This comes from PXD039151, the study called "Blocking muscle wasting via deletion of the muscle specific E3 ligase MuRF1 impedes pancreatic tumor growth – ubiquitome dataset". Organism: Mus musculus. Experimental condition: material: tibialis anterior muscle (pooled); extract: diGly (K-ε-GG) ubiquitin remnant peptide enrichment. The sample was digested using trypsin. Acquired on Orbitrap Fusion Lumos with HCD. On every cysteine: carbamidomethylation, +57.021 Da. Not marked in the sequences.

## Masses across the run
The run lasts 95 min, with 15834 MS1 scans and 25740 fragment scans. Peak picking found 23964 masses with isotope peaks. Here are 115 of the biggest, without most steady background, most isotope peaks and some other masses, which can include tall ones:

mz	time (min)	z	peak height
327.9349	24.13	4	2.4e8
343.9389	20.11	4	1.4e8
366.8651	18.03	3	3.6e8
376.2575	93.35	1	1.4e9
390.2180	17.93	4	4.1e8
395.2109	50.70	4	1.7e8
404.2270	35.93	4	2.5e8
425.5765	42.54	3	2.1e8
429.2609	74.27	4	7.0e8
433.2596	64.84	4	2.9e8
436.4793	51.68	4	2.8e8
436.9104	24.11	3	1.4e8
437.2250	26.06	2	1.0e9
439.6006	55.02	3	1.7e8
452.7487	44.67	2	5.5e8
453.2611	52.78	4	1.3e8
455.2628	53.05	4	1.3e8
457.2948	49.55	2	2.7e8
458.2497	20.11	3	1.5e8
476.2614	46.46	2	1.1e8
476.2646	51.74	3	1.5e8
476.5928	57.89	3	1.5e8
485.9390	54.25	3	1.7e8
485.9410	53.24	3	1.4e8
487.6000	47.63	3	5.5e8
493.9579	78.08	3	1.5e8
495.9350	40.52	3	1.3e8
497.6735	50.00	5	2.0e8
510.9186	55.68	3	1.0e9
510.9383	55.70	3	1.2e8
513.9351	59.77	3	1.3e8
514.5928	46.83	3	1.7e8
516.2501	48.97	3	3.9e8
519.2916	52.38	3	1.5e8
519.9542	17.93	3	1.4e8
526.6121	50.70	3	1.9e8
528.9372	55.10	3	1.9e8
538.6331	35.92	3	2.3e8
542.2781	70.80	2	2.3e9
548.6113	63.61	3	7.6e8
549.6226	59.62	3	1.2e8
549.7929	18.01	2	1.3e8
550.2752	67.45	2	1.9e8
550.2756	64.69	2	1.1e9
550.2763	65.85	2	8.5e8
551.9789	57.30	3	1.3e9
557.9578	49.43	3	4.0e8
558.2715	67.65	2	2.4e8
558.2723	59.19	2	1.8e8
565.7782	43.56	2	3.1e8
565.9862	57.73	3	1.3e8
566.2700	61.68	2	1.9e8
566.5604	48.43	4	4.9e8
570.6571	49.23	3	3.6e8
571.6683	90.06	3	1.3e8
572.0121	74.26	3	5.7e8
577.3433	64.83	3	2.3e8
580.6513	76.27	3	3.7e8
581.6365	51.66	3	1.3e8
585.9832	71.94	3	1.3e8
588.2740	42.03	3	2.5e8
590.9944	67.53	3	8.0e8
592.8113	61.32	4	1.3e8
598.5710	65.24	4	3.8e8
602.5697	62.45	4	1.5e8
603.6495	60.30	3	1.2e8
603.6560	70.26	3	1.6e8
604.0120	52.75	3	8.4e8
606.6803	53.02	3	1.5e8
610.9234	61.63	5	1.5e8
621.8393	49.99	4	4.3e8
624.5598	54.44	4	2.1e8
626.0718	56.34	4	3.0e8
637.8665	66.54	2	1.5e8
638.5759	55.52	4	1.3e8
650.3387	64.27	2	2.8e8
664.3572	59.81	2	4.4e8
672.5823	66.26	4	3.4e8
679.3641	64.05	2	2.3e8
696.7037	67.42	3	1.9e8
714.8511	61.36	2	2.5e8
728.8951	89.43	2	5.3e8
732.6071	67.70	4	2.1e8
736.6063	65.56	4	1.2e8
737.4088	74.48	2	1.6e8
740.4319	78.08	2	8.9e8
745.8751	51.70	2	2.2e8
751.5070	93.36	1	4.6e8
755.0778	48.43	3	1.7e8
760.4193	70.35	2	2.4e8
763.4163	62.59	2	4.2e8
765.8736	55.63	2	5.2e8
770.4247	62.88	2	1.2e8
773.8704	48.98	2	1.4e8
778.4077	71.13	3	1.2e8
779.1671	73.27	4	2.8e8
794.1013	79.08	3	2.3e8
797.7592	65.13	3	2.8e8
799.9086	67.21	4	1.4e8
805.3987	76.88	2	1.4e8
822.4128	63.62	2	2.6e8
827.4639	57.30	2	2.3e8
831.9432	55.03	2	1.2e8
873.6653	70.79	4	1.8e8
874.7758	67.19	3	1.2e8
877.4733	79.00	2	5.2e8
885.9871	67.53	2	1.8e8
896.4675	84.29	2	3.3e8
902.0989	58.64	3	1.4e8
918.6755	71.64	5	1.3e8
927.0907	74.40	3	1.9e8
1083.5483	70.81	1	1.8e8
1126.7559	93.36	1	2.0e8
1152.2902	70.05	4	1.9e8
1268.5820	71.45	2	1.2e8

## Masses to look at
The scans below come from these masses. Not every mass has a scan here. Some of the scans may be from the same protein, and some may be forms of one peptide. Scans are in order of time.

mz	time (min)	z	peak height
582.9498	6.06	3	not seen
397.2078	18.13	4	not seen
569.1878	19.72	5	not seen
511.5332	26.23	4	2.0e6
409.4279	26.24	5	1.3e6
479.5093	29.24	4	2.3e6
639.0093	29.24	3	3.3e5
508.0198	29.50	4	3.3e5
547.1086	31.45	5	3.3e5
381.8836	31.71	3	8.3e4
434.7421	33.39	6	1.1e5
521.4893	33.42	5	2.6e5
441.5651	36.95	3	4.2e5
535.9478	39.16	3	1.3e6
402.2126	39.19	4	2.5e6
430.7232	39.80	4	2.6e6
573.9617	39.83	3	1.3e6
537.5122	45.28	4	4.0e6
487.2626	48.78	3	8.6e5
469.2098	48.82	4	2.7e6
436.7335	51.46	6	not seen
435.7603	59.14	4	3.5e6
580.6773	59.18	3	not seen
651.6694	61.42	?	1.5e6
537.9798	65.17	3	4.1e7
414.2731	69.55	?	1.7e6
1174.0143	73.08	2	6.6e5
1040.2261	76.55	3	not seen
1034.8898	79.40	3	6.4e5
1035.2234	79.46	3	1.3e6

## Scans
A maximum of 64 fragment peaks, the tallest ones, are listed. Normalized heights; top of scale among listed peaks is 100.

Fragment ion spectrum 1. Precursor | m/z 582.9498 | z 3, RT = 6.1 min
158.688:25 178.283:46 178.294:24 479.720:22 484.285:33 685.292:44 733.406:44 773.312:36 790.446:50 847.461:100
Fragment matches:
- y(6), 733.406
- y(7) +G, 790.446
- y(8) +G, 847.461
- b(7), 685.292
Best candidate: ASSHSSQSQGGGSVTK(gg)K (prob. 85%)

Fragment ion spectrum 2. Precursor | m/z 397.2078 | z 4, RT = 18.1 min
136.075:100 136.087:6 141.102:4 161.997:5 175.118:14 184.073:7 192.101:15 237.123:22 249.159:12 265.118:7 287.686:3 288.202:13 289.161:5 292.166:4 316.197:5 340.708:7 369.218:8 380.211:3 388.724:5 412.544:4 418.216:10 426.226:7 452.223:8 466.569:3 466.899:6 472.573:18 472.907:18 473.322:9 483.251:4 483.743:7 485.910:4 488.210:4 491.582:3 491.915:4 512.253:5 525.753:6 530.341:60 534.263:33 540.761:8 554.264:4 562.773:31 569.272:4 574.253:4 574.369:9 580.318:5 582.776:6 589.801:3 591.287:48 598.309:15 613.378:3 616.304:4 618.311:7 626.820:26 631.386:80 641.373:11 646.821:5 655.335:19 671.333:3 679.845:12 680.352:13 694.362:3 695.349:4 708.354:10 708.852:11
Fragment matches:
- y(1) +R, 175.118
- y(2) +N, 289.161
- y(3) +Y, 452.223
- y(4) +K, 580.318
- y(5) +D, 695.349
- y(6) 2+ +R, 426.226
- y(7) 2+ +D, 483.743
- y(8) 2+ +T, 534.263
- y(9) 2+ +K(gg), 655.335
- y(10) 3+ +Y, 491.582
- y(8)-NH3 2+, 525.753
- y(9)-NH3 2+, 646.821
- a(2), 249.159
- internal-TDRD, 488.210
- immonium Y, 136.075
- y(10) 3+ M+1, 491.915
Best candidate: IYK(gg)TDRDKYNR (prob. 85%) or IYKTDRDK(gg)YNR (prob. 15%)
Same sequence; the site is what is uncertain.

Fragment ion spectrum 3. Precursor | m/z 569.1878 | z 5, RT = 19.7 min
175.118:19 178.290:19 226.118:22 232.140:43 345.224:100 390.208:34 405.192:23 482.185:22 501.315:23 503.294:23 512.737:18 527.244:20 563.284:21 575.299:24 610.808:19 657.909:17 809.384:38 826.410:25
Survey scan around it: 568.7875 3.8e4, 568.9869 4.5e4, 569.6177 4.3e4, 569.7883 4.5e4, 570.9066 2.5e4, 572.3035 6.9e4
Fragment matches: none
Best candidate: not identified

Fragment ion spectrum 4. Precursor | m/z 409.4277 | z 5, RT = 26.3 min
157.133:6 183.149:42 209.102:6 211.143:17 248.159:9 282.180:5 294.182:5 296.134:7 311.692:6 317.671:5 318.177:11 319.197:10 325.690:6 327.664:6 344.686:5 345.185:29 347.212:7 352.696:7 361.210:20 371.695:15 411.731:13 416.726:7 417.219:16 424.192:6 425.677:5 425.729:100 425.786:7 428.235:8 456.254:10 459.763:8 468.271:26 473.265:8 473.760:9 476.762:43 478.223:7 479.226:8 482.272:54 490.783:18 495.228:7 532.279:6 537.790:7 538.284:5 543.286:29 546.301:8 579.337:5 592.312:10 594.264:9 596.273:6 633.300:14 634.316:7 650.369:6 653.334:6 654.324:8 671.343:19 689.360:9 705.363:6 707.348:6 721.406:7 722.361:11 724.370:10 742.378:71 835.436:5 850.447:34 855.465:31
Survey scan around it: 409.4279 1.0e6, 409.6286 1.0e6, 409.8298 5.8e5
Fragment matches:
- y(2) +TK, 248.159
- y(3) +A, 319.197
- y(4) +H, 456.254
- y(5) +S, 543.286
- y(6) +Q, 671.343
- y(7) +A, 742.378
- y(7) 2+, 371.695
- y(8) +L, 855.465
- y(8) 2+, 428.235
- y(9) 2+ +P, 476.762
- y(9) 3+, 318.177
- b(5), 579.337
- b(6) +A, 650.369
- b(6) 2+, 325.690
- b(7) +A, 721.406
- b(7) 2+, 361.210
- b(8) +E, 850.447
- b(8) 2+, 425.729
- b(9) 2+ +I, 482.272
- b(10) 2+ +Q, 546.301
- y(6)-H2O, 653.334
- y(6)-NH3, 654.324
- y(6)-NH3 2+, 327.664
- y(7)-H2O, 724.370
- y(10)-NH3 2+, 532.279
- b(7)-NH3 2+, 352.696
- b(8)-H2O 2+, 416.726
- b(8)-NH3 2+, 417.219
- b(9)-H2O 2+, 473.265
- b(9)-NH3 2+, 473.760
- b(10)-NH3 2+, 537.790
- internal-PL-CO, 183.149
- internal-HA, 209.102
- internal-PL, 211.143
- internal-PLA, 282.180
- internal-SHA, 296.134
- internal-AQSH, 424.192
Best candidate: KKGQHAAEIQPLAQSHATK (prob. 99%)

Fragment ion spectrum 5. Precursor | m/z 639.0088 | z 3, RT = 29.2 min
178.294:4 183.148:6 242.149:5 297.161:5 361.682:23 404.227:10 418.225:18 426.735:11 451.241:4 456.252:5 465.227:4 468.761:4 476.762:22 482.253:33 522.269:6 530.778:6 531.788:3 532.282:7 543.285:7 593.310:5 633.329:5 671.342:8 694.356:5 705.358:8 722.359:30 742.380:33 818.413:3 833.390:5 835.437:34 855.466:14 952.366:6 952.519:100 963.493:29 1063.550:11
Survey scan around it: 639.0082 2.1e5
Relative to scan 4, this peptide measures about 128.10 Da lighter. Recurring here: that scan's y(4), y(5), y(6), y(7), y(8) and y(9) 2+. Shifted by that mass, divided by the ion's charge: that scan's b(5) to 451.241 (b(4) here), b(6) to 522.269 (b(5) here), b(7) to 593.310 (b(6) here), b(7) 2+ to 297.161 (b(6) 2+ here), b(8) to 722.359 (b(7) here).
Fragment matches:
- y(4), 456.252
- y(5) +S, 543.285
- y(6) +Q, 671.342
- y(7) +A, 742.380
- y(8) +L, 855.466
- y(9) +P, 952.519
- y(9) 2+, 476.762
- b(4), 451.241
- b(5) +A, 522.269
- b(6) +A, 593.310
- b(6) 2+, 297.161
- b(7) +E, 722.359
- b(7) 2+, 361.682
- b(8) +I, 835.437
- b(8) 2+, 418.225
- b(9) +Q, 963.493
- b(9) 2+, 482.253
- b(10) 2+ +P, 530.778
- y(10)-NH3, 1063.550
- y(10)-H2O 2+, 531.788
- y(10)-NH3 2+, 532.282
- b(8)-NH3, 818.413
- a(7), 694.356
- prec-NH3 3+, 633.329
- internal-IQ, 242.149
Best candidate: KGQHAAEIQPLAQSHATK (prob. 99%)

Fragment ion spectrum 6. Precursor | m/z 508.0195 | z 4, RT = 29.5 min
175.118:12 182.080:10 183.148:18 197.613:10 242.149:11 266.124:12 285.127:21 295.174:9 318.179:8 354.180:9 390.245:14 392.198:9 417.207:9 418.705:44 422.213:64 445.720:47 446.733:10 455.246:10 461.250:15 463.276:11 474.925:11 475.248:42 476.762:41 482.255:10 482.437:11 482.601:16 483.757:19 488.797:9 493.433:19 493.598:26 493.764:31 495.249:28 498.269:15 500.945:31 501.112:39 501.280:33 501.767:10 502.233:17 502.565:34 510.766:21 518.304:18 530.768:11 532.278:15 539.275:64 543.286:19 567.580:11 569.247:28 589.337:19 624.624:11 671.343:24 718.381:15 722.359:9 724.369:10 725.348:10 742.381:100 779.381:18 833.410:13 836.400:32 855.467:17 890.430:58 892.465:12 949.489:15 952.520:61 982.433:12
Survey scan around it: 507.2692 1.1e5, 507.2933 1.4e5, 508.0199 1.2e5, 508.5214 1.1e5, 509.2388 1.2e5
Compared with scan 5, the neutral mass is about 114.04 Da heavier. The peaks in common include scan 5's y(5), y(6), y(7), y(8), y(9) and y(9) 2+. Moved by the same mass, divided by the ion's charge: scan 5's b(6) 2+ to 354.180, b(7) to 836.400, b(7) 2+ to 418.705, b(8) to 949.489, b(8) 2+ to 475.248.
Fragment matches:
- y(5), 543.286
- y(6) +Q, 671.343
- y(7) +A, 742.381
- y(8) +L, 855.467
- y(9) +P, 952.520
- y(9) 2+, 476.762
- y(9) 3+, 318.179
- b(6) 2+, 354.180
- b(7) +E, 836.400
- b(7) 2+, 418.705
- b(8) +I, 949.489
- b(8) 2+, 475.248
- b(9) 2+ +Q, 539.275
- b(10) 3+ +P, 392.198
- y(7)-H2O, 724.369
- y(7)-NH3, 725.348
- y(10)-NH3 2+, 532.278
- b(9)-NH3 2+, 530.768
Best candidate: K(gg)GQHAAEIQPLAQSHATK (prob. 90%)
Looks chimeric with: HQGVM(ox)VGM(ox)GQKDSYVGDEAQSKR (5+, m/z 508.64): y(1) 175.118, b(2) 266.124, y(3) 390.245, b(4) 422.213, y(4) 518.304, b(5) 569.247, y(5) 589.337, y(6) 718.381, y(7) 833.410, y(8) 890.430

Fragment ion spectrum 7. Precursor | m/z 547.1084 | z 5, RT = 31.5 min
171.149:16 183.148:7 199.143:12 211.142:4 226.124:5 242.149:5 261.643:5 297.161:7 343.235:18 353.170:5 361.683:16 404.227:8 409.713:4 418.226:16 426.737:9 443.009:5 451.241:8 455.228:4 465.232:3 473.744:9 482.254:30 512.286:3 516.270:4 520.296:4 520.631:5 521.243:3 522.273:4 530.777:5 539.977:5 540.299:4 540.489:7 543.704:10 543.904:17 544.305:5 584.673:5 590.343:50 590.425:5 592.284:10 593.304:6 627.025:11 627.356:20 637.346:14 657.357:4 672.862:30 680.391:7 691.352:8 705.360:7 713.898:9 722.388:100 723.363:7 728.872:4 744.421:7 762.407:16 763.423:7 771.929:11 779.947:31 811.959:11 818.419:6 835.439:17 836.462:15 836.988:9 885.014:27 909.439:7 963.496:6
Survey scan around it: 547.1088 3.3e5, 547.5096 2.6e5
Fragment matches:
- y(3) +PVK, 343.235
- y(11) 2+, 680.391
- y(12) 2+ +Q, 744.421
- y(13) 2+ +A, 779.947
- y(13) 3+, 520.296
- y(15) 2+ +PL, 885.014
- y(15) 3+, 590.343
- b(4), 451.241
- b(4) 2+, 226.124
- b(5) +A, 522.273
- b(5) 2+, 261.643
- b(6) +A, 593.304
- b(6) 2+, 297.161
- b(7) 2+ +E, 361.683
- b(8) +I, 835.439
- b(8) 2+, 418.226
- b(9) +Q, 963.496
- b(9) 2+, 482.254
- b(10) 2+ +P, 530.777
- b(7)-NH3 2+, 353.170
- b(8)-NH3, 818.419
- b(8)-NH3 2+, 409.713
- b(9)-NH3 2+, 473.744
- prec-NH3 5+, 543.704
- internal-PL-CO, 183.148
- internal-PL, 211.142
- internal-IQ, 242.149
- y(13) 3+ M+1, 520.631
- prec-NH3 5+ M+1, 543.904
Best candidate: KGQHAAEIQPLAQSHATK(gg)HKIPVK (prob. 40%) or KGQHAAEIQPLAQSHATKHK(gg)IPVK (prob. 40%) or KGQHAAEIQPLAQSHATKHKIPVK(gg) (prob. 5%)
Same sequence; the site is what is uncertain.

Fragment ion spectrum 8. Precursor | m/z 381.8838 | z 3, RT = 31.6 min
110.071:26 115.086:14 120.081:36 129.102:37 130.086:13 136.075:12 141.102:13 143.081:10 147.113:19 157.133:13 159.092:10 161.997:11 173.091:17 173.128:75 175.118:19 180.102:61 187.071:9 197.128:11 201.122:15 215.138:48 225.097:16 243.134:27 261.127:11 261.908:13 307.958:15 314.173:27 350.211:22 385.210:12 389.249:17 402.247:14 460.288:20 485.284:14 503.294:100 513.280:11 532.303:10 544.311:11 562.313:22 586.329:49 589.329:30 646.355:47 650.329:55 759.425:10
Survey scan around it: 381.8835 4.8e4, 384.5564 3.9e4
Fragment matches:
- y(1) +K, 147.113
- y(2) +K(gg), 389.249
- y(3) +A, 460.288
- y(4) +E, 589.329
- y(5) +G, 646.355
- y(6) +L, 759.425
- b(2) +LE, 243.134
- b(3) +A, 314.173
- b(4) +A, 385.210
- y(1)-H2O, 129.102
- y(1)-NH3, 130.086
- a(2), 215.138
Best candidate: LEAALGEAK(gg)K (prob. 99%)

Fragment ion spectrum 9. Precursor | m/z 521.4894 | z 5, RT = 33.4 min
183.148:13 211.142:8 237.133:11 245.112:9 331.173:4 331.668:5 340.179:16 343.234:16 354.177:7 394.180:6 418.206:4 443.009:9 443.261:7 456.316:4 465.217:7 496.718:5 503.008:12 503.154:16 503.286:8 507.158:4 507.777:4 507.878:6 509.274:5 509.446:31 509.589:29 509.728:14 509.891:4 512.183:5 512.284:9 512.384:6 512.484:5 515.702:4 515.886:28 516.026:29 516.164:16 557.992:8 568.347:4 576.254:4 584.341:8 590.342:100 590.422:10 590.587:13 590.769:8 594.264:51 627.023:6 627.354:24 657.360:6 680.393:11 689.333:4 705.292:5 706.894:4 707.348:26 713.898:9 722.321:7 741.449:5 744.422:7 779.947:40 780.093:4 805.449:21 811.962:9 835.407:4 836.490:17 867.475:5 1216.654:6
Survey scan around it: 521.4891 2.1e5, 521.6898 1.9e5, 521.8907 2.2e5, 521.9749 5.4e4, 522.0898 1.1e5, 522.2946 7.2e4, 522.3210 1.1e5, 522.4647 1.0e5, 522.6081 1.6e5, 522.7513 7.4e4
Fragment matches:
- y(3) +PVK, 343.234
- y(4) +I, 456.316
- y(9) 2+, 568.347
- y(11) 2+ +SH, 680.393
- y(12) 2+ +Q, 744.422
- y(13) 2+ +A, 779.947
- y(14) 2+ +L, 836.490
- y(14) 3+, 557.992
- y(15) 3+ +P, 590.342
- b(4), 394.180
- b(5) +A, 465.217
- b(6) +E, 594.264
- b(7) +I, 707.348
- b(7) 2+, 354.177
- b(8) +Q, 835.407
- b(8) 2+, 418.206
- b(6)-H2O, 576.254
- b(7)-H2O, 689.333
- internal-PL-CO, 183.148
- internal-PL, 211.142
Best candidate: GQHAAEIQPLAQSHATK(gg)HKIPVK (prob. 55%) or GQHAAEIQPLAQSHATKHK(gg)IPVK (prob. 45%)
Same sequence; the site is what is uncertain.

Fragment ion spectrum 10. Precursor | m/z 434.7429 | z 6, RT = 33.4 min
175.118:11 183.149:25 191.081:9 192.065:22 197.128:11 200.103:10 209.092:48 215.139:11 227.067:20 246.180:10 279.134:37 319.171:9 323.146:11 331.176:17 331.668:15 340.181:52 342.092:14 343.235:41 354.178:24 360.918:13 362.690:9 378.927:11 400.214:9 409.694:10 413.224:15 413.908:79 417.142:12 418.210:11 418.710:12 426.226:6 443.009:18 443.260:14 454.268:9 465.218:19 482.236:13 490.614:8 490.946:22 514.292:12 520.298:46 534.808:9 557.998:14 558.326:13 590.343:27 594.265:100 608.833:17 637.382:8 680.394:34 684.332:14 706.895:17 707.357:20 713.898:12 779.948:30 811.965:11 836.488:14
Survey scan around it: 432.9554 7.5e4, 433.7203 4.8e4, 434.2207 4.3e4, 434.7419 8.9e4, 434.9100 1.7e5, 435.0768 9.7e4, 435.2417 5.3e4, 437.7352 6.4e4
Fragment matches:
- y(2) +VK, 246.180
- y(3) +P, 343.235
- y(11) 2+, 680.394
- y(13) 2+ +AQ, 779.948
- y(13) 3+, 520.298
- y(14) 2+ +L, 836.488
- y(14) 3+, 557.998
- y(15) 3+ +P, 590.343
- b(3) +GQH, 323.146
- b(5) +AA, 465.218
- b(6) +E, 594.265
- b(7) +I, 707.357
- b(7) 2+, 354.178
- b(8) 2+ +Q, 418.210
- b(8)-NH3 2+, 409.694
Best candidate: GQHAAEIQPLAQSHATKHK(gg)IPVK (prob. 55%) or GQHAAEIQPLAQSHATK(gg)HKIPVK (prob. 35%)
Same sequence; the site is what is uncertain.

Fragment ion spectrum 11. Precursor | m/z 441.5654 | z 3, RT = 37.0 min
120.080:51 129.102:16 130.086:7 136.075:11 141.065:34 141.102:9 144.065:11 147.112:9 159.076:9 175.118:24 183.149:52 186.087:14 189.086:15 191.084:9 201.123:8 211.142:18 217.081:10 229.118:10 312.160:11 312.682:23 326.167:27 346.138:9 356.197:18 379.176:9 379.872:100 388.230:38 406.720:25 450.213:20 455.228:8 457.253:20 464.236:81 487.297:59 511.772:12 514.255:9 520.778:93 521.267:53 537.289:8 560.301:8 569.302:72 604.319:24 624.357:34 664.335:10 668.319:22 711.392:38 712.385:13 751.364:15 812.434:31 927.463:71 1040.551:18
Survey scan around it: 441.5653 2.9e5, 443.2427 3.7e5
Fragment matches:
- y(1) +R, 175.118
- y(3) +NV, 388.230
- y(4) +V, 487.297
- y(5) +H, 624.357
- y(5) 2+, 312.682
- y(6) +S, 711.392
- y(6) 2+, 356.197
- y(7) +T, 812.434
- y(7) 2+, 406.720
- y(8) +D, 927.463
- y(8) 2+, 464.236
- y(9) +L, 1040.551
- y(9) 2+, 520.778
- y(10) 2+ +P, 569.302
- y(10) 3+, 379.872
- b(3) +GGA, 186.087
- y(8)-H2O 2+, 455.228
- y(9)-H2O 2+, 511.772
- y(10)-H2O 2+, 560.301
- internal-PL-CO, 183.149
- internal-TS, 189.086
- internal-LD-CO, 201.123
- internal-PL, 211.142
- internal-DT, 217.081
- internal-LD, 229.118
Best candidate: GGAPLDTSHVNVR (prob. 75%)

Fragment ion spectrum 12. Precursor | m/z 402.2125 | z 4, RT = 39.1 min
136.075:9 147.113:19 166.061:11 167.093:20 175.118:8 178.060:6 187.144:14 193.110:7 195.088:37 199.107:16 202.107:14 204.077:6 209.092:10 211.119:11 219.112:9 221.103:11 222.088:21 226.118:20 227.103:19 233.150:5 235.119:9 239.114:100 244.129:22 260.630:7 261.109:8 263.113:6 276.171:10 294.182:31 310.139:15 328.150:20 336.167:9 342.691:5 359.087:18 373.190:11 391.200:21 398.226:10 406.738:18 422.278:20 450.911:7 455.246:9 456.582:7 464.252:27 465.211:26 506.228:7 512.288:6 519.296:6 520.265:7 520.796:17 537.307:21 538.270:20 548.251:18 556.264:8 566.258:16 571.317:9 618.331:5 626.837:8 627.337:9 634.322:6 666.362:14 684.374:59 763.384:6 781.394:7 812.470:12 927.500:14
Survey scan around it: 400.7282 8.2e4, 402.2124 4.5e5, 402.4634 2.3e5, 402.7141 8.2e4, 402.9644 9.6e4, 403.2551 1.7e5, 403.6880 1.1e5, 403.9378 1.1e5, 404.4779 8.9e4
Fragment matches:
- y(1) +K, 147.113
- y(2) +F, 294.182
- y(3) +K, 422.278
- y(4) +D, 537.307
- y(5) +F, 684.374
- y(5) 2+, 342.691
- y(6) +K, 812.470
- y(6) 2+, 406.738
- y(7) +D, 927.500
- y(7) 2+, 464.252
- y(8) 2+ +L, 520.796
- y(9) 2+ +T, 571.317
- y(11) 3+ +PE, 456.582
- b(2) +TH, 239.114
- b(3) +P, 336.167
- b(4) +E, 465.211
- b(5) +T, 566.258
- y(2)-H2O, 276.171
- y(4)-H2O, 519.296
- y(5)-H2O, 666.362
- y(6)-NH3 2+, 398.226
- y(7)-H2O 2+, 455.246
- y(8)-NH3 2+, 512.288
- y(10)-H2O 2+, 626.837
- b(2)-H2O, 221.103
- b(5)-H2O, 548.251
- a(2), 211.119
- internal-PE-CO, 199.107
- internal-PE-H2O, 209.092
- internal-PE, 227.103
- internal-HP, 235.119
- internal-DK, 244.129
- internal-PET-H2O, 310.139
- internal-PET, 328.150
- internal-DKF, 391.200
- internal-DKFD, 506.228
- internal-FDKF, 538.270
- internal-PETLD, 556.264
- y(10)-H2O 2+ M+1, 627.337
Best candidate: THPETLDKFDKFK (prob. 99%)

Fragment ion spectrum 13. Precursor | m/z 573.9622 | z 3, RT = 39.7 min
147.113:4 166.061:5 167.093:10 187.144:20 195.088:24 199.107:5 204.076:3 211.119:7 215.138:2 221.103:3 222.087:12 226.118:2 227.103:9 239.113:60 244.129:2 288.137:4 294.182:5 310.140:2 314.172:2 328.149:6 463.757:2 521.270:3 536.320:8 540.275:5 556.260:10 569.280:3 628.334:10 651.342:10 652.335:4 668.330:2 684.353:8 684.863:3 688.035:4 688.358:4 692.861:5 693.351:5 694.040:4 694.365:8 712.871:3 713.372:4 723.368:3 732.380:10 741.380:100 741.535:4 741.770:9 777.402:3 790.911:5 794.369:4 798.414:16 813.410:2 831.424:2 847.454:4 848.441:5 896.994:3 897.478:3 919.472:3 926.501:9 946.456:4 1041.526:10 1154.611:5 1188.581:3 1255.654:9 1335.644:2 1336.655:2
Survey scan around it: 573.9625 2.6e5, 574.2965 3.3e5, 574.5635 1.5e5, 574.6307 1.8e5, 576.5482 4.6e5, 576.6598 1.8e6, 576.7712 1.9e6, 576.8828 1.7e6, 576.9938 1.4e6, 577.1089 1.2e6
Against scan 12, the neutral mass is about 114.04 Da heavier. Shared peaks include scan 12's b(2), y(1) and y(2). Shifted by that mass, divided by the ion's charge: that scan's y(3) to 536.320, y(4) to 651.342, y(5) to 798.414, y(6) to 926.501, y(6) 2+ to 463.757.
Fragment matches:
- y(1) +K, 147.113
- y(2) +F, 294.182
- y(3) +K(gg), 536.320
- y(4) +D, 651.342
- y(5) +F, 798.414
- y(6) +K, 926.501
- y(6) 2+, 463.757
- y(7) +D, 1041.526
- y(7) 2+, 521.270
- y(8) +L, 1154.611
- y(9) +T, 1255.654
- y(9) 2+, 628.334
- y(10) 2+ +E, 692.861
- y(11) 2+ +P, 741.380
- y(12) 3+ +H, 540.275
- b(2) +TH, 239.113
- b(7), 794.369
- y(10)-NH3 2+, 684.353
- y(11)-H2O 2+, 732.380
- b(2)-H2O, 221.103
- a(2), 211.119
- internal-TL-CO, 187.144
- internal-PE-CO, 199.107
- internal-TL, 215.138
- internal-PE, 227.103
- internal-DK, 244.129
- internal-PET-H2O, 310.140
- internal-PET, 328.149
- internal-PETLD, 556.260
Best candidate: THPETLDKFDK(gg)FK (prob. 98%)

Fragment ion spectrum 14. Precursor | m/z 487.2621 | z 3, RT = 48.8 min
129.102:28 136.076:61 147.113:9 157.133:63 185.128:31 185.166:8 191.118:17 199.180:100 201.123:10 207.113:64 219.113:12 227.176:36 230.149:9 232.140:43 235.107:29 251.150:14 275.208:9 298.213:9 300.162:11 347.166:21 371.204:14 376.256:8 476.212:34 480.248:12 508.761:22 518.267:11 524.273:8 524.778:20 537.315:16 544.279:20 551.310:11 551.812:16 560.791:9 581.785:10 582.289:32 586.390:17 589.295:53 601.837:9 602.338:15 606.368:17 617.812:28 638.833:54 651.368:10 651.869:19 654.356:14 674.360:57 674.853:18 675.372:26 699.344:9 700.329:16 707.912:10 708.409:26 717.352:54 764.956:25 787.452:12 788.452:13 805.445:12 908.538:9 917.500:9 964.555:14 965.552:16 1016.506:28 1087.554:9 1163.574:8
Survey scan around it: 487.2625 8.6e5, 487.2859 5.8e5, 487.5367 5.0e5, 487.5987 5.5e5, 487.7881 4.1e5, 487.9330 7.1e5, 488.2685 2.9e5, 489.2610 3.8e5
Fragment matches:
- y(1) +K, 147.113
- y(4) +AYR, 537.315
- y(6) +IH, 787.452
- y(8) 2+ +ME, 524.273
- y(9) 2+ +D, 581.785
- b(2) +LA, 185.128
- b(3) +L, 298.213
- b(5) +DM, 544.279
- y(1)-H2O, 129.102
- a(2), 157.133
- immonium Y, 136.076
Best candidate: LALDMEIHAYRK (prob. 99%)

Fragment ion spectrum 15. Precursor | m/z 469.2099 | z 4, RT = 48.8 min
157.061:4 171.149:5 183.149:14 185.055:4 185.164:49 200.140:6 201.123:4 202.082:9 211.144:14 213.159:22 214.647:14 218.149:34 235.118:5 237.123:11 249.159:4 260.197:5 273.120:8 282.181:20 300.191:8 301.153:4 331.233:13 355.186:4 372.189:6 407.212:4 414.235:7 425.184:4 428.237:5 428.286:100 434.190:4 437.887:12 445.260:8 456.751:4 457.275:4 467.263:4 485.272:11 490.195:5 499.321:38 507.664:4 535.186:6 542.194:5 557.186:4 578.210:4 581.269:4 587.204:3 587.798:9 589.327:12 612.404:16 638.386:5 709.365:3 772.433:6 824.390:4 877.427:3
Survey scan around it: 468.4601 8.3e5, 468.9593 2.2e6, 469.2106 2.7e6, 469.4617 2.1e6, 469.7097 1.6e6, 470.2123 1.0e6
Fragment matches: none
Best candidate: no confident match

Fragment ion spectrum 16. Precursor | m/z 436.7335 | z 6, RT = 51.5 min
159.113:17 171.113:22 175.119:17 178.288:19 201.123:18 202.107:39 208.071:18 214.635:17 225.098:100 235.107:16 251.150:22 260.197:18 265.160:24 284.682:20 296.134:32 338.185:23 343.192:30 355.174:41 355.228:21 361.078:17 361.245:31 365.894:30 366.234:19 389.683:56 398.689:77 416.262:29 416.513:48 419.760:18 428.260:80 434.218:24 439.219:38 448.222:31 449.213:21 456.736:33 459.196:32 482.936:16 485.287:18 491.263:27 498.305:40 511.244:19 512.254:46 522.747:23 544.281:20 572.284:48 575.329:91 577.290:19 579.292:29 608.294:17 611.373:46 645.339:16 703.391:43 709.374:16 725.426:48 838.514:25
Fragment matches:
- y(2) +LK, 260.197
- y(3) +T, 361.245
- y(4) +H, 498.305
- y(6) +NL, 725.426
- y(7) +L, 838.514
- y(7) 2+, 419.760
- b(2) +SH, 225.098
- b(3) +A, 296.134
- b(4) +Y, 459.196
- b(5) +I, 572.284
- b(6) 2+ +H, 355.174
- b(7) 2+ +S, 398.689
- b(8) 2+ +V, 448.222
- b(9) 2+ +Q, 512.254
- b(13) 3+, 511.244
- b(7)-H2O 2+, 389.683
- b(8)-H2O 2+, 439.219
- internal-AY, 235.107
- internal-IH, 251.150
Best candidate: SHAYIHSVQFSHHVFLNLHTLK (prob. 99%)

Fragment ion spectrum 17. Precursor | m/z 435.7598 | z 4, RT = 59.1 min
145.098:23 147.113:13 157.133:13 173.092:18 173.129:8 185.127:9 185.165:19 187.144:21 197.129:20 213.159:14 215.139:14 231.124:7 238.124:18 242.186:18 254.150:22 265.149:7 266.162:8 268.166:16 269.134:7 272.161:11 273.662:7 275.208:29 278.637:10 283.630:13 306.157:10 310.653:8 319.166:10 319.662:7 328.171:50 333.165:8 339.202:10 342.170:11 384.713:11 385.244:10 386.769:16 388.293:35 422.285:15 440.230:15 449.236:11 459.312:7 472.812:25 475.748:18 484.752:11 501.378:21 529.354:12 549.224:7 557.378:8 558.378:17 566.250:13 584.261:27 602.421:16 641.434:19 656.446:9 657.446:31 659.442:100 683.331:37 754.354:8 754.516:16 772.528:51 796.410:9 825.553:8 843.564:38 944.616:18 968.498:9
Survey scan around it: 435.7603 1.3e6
Fragment matches:
- y(1) +K, 147.113
- y(2) +K, 275.208
- y(3) +L, 388.293
- y(4) +I, 501.378
- y(5) +T, 602.421
- y(6) +G, 659.442
- y(7) +L, 772.528
- y(7) 2+, 386.769
- y(8) +A, 843.564
- y(8) 2+, 422.285
- y(9) +T, 944.616
- y(9) 2+, 472.812
- y(10) 2+ +L, 529.354
- b(2) +KH, 266.162
- b(5) +GCT, 584.261
- b(6) +V, 683.331
- b(6) 2+, 342.170
- b(7) +L, 796.410
- b(8) 2+ +T, 449.236
- b(9) +A, 968.498
- b(9) 2+, 484.752
- y(6)-H2O, 641.434
- y(7)-H2O, 754.516
- y(8)-H2O, 825.553
- b(3)-NH3, 306.157
- b(5)-H2O, 566.250
- b(5)-H2O 2+, 283.630
- b(6)-H2O 2+, 333.165
- b(8)-H2O 2+, 440.230
- b(9)-H2O 2+, 475.748
- internal-TA-CO, 145.098
- internal-AL-CO, 157.133
- internal-TA, 173.092
- internal-AL, 185.127
- internal-VL-CO, 185.165
- internal-LT-CO, 187.144
- internal-LT-H2O, 197.129
- internal-VL, 213.159
- internal-LT, 215.139
- internal-LK, 242.186
- internal-LGT-H2O, 254.150
- internal-LGT, 272.161
- internal-VLTA, 385.244
Best candidate: KHGCTVLTALGTILKK (prob. 99%)

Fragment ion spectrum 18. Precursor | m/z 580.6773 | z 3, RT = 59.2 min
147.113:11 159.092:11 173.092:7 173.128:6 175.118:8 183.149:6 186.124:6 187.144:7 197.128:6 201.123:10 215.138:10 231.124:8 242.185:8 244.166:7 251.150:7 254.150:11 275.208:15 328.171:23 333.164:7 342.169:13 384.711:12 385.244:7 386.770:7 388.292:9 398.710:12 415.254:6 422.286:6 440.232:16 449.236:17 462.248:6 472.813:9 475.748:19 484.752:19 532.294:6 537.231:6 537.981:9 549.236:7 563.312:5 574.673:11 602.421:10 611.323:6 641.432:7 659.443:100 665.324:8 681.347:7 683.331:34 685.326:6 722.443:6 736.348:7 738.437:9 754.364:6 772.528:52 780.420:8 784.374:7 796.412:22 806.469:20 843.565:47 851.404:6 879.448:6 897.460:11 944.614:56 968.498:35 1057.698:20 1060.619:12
The same neutral mass as scan 17, in a different charge state and at about the same time. The peaks in common include scan 17's y(5), y(6), y(7), y(7) 2+, y(8), y(8) 2+, y(9) and y(9) 2+.
Fragment matches:
- y(1) +K, 147.113
- y(2) +K, 275.208
- y(3) +L, 388.292
- y(5) +TI, 602.421
- y(6) +G, 659.443
- y(7) +L, 772.528
- y(7) 2+, 386.770
- y(8) +A, 843.565
- y(8) 2+, 422.286
- y(9) +T, 944.614
- y(9) 2+, 472.813
- y(10) +L, 1057.698
- y(15) 2+, 806.469
- y(15) 3+, 537.981
- b(6), 683.331
- b(6) 2+, 342.169
- b(7) +L, 796.412
- b(7) 2+, 398.710
- b(8) +T, 897.460
- b(8) 2+, 449.236
- b(9) +A, 968.498
- b(9) 2+, 484.752
- y(6)-H2O, 641.432
- b(6)-H2O, 665.324
- b(6)-H2O 2+, 333.164
- b(8)-H2O, 879.448
- b(8)-H2O 2+, 440.232
- b(9)-H2O 2+, 475.748
- b(10)-H2O 2+, 532.294
- b(12)-H2O 2+, 611.323
- prec-H2O 3+, 574.673
- internal-TA, 173.092
- internal-TV-CO, 173.128
- internal-LT-CO, 187.144
- internal-LT-H2O, 197.128
- internal-TV, 201.123
- internal-LT, 215.138
- internal-LK, 242.185
- internal-VLTA, 385.244
- internal-TVLT, 415.254
Best candidate: KHGCTVLTALGTILKK (prob. 99%)

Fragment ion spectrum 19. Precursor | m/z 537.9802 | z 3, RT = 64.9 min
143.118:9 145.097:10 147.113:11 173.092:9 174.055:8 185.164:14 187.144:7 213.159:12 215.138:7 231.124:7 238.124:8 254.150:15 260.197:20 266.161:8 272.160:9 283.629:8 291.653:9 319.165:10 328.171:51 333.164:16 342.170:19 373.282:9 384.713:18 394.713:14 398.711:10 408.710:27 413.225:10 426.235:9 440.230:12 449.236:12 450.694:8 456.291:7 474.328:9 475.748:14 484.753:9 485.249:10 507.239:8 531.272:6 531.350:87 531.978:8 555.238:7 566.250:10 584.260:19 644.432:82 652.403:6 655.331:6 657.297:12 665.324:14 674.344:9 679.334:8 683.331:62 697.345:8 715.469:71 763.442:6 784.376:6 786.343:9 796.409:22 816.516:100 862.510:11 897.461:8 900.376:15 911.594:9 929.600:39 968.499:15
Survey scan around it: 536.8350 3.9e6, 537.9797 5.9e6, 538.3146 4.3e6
Against scan 18, this peptide measures about 128.09 Da lighter. Shared peaks include that scan's b(6) 2+, b(7), b(7) 2+, b(8), b(8) 2+, b(9), b(9) 2+ and y(1). Moved by the same mass: that scan's y(3) to 260.197 (y(2) here), y(5) to 474.328 (y(4) here), y(6) to 531.350 (y(5) here), y(7) to 644.432 (y(6) here), y(8) to 715.469 (y(7) here).
Fragment matches:
- y(1) +K, 147.113
- y(2) +L, 260.197
- y(3) +I, 373.282
- y(3) 2+, 187.144
- y(4) +T, 474.328
- y(5) +G, 531.350
- y(6) +L, 644.432
- y(7) +A, 715.469
- y(8) +T, 816.516
- y(9) +L, 929.600
- b(2) +KH, 266.161
- b(5) +GCT, 584.260
- b(6) +V, 683.331
- b(6) 2+, 342.170
- b(7) +L, 796.409
- b(7) 2+, 398.711
- b(8) +T, 897.461
- b(8) 2+, 449.236
- b(9) +A, 968.499
- b(9) 2+, 484.753
- y(9)-H2O, 911.594
- b(5)-H2O, 566.250
- b(5)-H2O 2+, 283.629
- b(6)-H2O, 665.324
- b(6)-H2O 2+, 333.164
- b(8)-H2O 2+, 440.230
- b(9)-H2O 2+, 475.748
- a(6), 655.331
- prec-H2O 3+, 531.978
- internal-TA-CO, 145.097
- internal-TA, 173.092
- internal-VL-CO, 185.164
- internal-VL, 213.159
- internal-LT, 215.138
- internal-LGT-H2O, 254.150
- internal-LGT, 272.160
Best candidate: KHGCTVLTALGTILK (prob. 99%)

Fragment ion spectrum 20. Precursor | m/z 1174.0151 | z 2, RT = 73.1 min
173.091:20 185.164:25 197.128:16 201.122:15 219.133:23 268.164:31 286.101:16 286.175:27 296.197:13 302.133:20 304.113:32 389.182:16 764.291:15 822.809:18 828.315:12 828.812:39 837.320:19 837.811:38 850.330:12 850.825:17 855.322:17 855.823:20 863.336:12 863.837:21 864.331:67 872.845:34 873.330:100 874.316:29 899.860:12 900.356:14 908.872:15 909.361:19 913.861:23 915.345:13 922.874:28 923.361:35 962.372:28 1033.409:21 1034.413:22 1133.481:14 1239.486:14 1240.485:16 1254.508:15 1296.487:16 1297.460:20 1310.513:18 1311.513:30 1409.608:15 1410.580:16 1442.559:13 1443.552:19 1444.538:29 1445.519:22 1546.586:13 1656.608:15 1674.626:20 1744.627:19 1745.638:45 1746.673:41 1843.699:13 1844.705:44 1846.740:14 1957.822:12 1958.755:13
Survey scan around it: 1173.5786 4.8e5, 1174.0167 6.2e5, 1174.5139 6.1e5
Fragment matches:
- y(2) +LS, 219.133
- b(3) +TSD, 304.113
- b(12), 1296.487
- b(13) +F, 1443.552
- b(15) 2+ +TE, 837.320
- b(16) +A, 1744.627
- b(16) 2+, 872.845
- b(17) +V, 1843.699
- y(2)-H2O, 201.122
- b(3)-H2O, 286.101
- b(15)-H2O 2+, 828.315
- b(16)-H2O 2+, 863.837
Best candidate: TSDMGGYATCHDFTEAVITALS (prob. 90%)

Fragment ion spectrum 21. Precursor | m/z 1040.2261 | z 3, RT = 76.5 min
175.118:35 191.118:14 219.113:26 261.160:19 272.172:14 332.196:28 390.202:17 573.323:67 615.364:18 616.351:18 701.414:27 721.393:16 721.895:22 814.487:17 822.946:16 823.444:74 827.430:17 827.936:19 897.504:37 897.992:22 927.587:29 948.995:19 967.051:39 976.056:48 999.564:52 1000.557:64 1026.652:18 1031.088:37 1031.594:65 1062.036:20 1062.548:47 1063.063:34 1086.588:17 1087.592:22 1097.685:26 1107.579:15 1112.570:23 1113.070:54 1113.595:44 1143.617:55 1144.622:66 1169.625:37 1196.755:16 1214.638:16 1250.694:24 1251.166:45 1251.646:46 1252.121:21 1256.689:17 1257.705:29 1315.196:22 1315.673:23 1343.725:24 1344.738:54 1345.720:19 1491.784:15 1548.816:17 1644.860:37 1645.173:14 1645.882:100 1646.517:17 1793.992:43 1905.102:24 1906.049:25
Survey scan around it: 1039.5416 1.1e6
Fragment matches:
- y(5), 573.323
- y(6) +K, 701.414
- y(7) +L, 814.487
- y(8) +L, 927.587
- y(9) +V, 1026.652
- y(10) +A, 1097.685
- y(11) +V, 1196.755
- y(16), 1793.992
- y(16) 2+, 897.504
- y(21) 2+, 1214.638
- b(2) +AF, 219.113
- b(3) +L, 332.196
- a(2), 191.118
Best candidate: AFLLM(ox)VSQYQQPQENEVAVLLKPISEK (prob. 90%)
Looks chimeric with: TFGGAPGFSLGSPLSSPVFPR (2+, m/z 1039.54): y(1) 175.118, y(2) 272.172, y(5) 615.364, y(9) 999.564, y(10) 1086.588, y(11) 1143.617, y(12) 1256.689, y(13) 1343.725, y(16) 1644.860

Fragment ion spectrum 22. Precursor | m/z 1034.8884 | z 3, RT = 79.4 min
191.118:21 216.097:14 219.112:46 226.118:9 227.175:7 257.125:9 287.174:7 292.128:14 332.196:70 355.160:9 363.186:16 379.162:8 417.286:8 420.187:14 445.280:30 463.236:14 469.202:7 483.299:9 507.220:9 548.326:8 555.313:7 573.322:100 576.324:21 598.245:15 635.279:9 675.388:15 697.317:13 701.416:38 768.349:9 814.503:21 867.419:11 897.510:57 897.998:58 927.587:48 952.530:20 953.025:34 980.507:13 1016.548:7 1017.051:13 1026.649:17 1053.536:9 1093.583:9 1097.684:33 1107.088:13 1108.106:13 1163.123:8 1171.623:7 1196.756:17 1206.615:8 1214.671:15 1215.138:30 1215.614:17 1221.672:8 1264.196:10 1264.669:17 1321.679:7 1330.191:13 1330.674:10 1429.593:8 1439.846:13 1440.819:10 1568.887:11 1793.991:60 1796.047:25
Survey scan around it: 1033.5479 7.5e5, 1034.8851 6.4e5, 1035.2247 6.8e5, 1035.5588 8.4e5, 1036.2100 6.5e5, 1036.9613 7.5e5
Compared with scan 21, the neutral mass is about 16.01 Da lighter. The peaks in common include scan 21's y(6), y(7), y(8), y(9), y(10), y(11), y(16) and y(16) 2+.
Fragment matches:
- y(3) +SEK, 363.186
- y(5) +PI, 573.322
- y(6) +K, 701.416
- y(7) +L, 814.503
- y(8) +L, 927.587
- y(9) +V, 1026.649
- y(10) +A, 1097.684
- y(11) +V, 1196.756
- y(13) +NE, 1439.846
- y(14) +E, 1568.887
- y(16) +PQ, 1793.991
- y(16) 2+, 897.510
- y(19) 2+ +YQQ, 1107.088
- b(2) +AF, 219.112
- b(3) +L, 332.196
- b(4) +L, 445.280
- b(5) +M, 576.324
- b(6) +V, 675.388
- b(9) +SQY, 1053.536
- y(5)-H2O, 555.313
- y(17)-H2O 2+, 952.530
- y(17)-NH3 2+, 953.025
- y(18)-H2O 2+, 1016.548
- y(18)-NH3 2+, 1017.051
- a(2), 191.118
- a(4), 417.286
- a(5), 548.326
- internal-SQ, 216.097
- internal-QP, 226.118
- internal-LL, 227.175
- internal-QQ, 257.125
- internal-QY, 292.128
- internal-PQE, 355.160
- internal-SQY, 379.162
- internal-QYQ, 420.187
- internal-PQEN, 469.202
- internal-SQYQ, 507.220
- internal-PQENE, 598.245
- internal-PQENEV, 697.317
Best candidate: AFLLMVSQYQQPQENEVAVLLKPISEK (prob. 99%)

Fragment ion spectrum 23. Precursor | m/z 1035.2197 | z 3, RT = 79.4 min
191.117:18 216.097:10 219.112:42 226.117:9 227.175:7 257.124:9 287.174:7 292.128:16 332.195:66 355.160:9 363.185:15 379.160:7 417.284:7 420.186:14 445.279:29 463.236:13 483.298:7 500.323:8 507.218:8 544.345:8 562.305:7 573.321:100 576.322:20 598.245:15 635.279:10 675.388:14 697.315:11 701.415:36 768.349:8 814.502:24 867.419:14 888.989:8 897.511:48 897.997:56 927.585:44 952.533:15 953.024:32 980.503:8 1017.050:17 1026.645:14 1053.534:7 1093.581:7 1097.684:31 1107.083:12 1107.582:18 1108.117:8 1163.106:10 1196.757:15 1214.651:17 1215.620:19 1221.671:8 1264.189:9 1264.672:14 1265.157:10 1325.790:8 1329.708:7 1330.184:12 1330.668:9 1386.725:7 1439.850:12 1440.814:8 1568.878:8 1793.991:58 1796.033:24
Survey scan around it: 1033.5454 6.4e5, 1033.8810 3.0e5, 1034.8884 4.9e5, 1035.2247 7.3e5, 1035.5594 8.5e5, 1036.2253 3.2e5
Fragment matches:
- y(3) +SEK, 363.185
- y(5) +PI, 573.321
- y(6) +K, 701.415
- y(7) +L, 814.502
- y(8) +L, 927.585
- y(9) +V, 1026.645
- y(10) +A, 1097.684
- y(11) +V, 1196.757
- y(12) +E, 1325.790
- y(13) +N, 1439.850
- y(14) +E, 1568.878
- y(16) +PQ, 1793.991
- y(16) 2+, 897.511
- y(19) 2+ +YQQ(deam), 1107.582
- y(22) 2+ +VSQ, 1264.672
- y(23) 2+ +M, 1330.184
- y(24) 2+ +L, 1386.725
- b(2) +AF, 219.112
- b(3) +L, 332.195
- b(4) +L, 445.279
- b(5) +M, 576.322
- b(6) +V, 675.388
- b(9) +SQY, 1053.534
- y(16)-NH3 2+, 888.989
- y(17)-H2O 2+, 953.024
- y(18)-H2O 2+, 1017.050
- y(20)-NH3 2+, 1163.106
- a(2), 191.117
- a(4), 417.284
- internal-SQ, 216.097
- internal-PQ, 226.117
- internal-LL, 227.175
- internal-QY, 292.128
- internal-QQ(deam)P, 355.160
- internal-SQY, 379.160
- internal-QYQ, 420.186
- internal-SQYQ, 507.218
- internal-PQENE, 598.245
- internal-PQENEV, 697.315
Best candidate: AFLLMVSQYQQ(deam)PQENEVAVLLKPISEK (prob. 50%) or AFLLMVSQYQ(deam)QPQENEVAVLLKPISEK (prob. 45%)
Same sequence; the site is what is uncertain.

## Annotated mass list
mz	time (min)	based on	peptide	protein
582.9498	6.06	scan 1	ASSHSSQSQGGGSVTK(gg)K	Lmna
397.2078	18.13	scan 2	IYK(gg)TDRDKYNR (site uncertain)	Ube2d3 (or a close relative)
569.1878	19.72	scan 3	unassigned	-
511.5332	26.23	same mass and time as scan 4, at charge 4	KKGQHAAEIQPLAQSHATK	Mb
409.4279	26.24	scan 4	KKGQHAAEIQPLAQSHATK	Mb
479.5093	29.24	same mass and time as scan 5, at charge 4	KGQHAAEIQPLAQSHATK	Mb
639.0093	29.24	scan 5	KGQHAAEIQPLAQSHATK	Mb
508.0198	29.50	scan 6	K(gg)GQHAAEIQPLAQSHATK	Mb
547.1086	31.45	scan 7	KGQHAAEIQPLAQSHATK(gg)HKIPVK (site uncertain)	Mb
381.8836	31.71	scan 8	LEAALGEAK(gg)K	Lmna
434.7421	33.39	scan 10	GQHAAEIQPLAQSHATKHK(gg)IPVK (site uncertain)	Mb
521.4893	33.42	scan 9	GQHAAEIQPLAQSHATK(gg)HKIPVK (site uncertain)	Mb
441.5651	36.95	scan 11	GGAPLDTSHVNVR (uncertain)	-
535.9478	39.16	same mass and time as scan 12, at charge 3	THPETLDKFDKFK	Mb
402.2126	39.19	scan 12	THPETLDKFDKFK	Mb
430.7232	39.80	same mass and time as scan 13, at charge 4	THPETLDKFDK(gg)FK	Mb
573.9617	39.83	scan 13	THPETLDKFDK(gg)FK	Mb
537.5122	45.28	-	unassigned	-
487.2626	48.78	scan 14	LALDMEIHAYRK	Lmna
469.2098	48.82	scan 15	unassigned	-
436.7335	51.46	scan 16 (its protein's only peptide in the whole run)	SHAYIHSVQFSHHVFLNLHTLK	Usp39 (rests on one peptide)
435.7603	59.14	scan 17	KHGCTVLTALGTILKK	Mb
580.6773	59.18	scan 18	KHGCTVLTALGTILKK	Mb
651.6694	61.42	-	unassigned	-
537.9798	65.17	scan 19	KHGCTVLTALGTILK	Mb
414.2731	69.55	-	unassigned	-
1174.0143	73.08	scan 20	TSDMGGYATCHDFTEAVITALS	Idh3b
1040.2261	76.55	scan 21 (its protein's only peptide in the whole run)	AFLLM(ox)VSQYQQPQENEVAVLLKPISEK	Cap2 (rests on one peptide)
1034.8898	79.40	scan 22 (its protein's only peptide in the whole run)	AFLLMVSQYQQPQENEVAVLLKPISEK	Cap2 (rests on one peptide)
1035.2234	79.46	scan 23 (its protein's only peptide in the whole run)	AFLLMVSQYQQ(deam)PQENEVAVLLKPISEK (site uncertain)	Cap2 (rests on one peptide)

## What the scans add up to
- Scans 1, 8 and 14: 3 peptides of Prelamin-A/C (Lmna, P48678). These scans cover residues 172-181, 367-378 and 402-418 of its 665 residues.
- Scans 4, 5, 6, 7, 9, 10, 12, 13, 17, 18 and 19: 7 peptides of Myoglobin (Mb, P04247). These scans cover residues 36-48 and 64-103 of its 154 residues.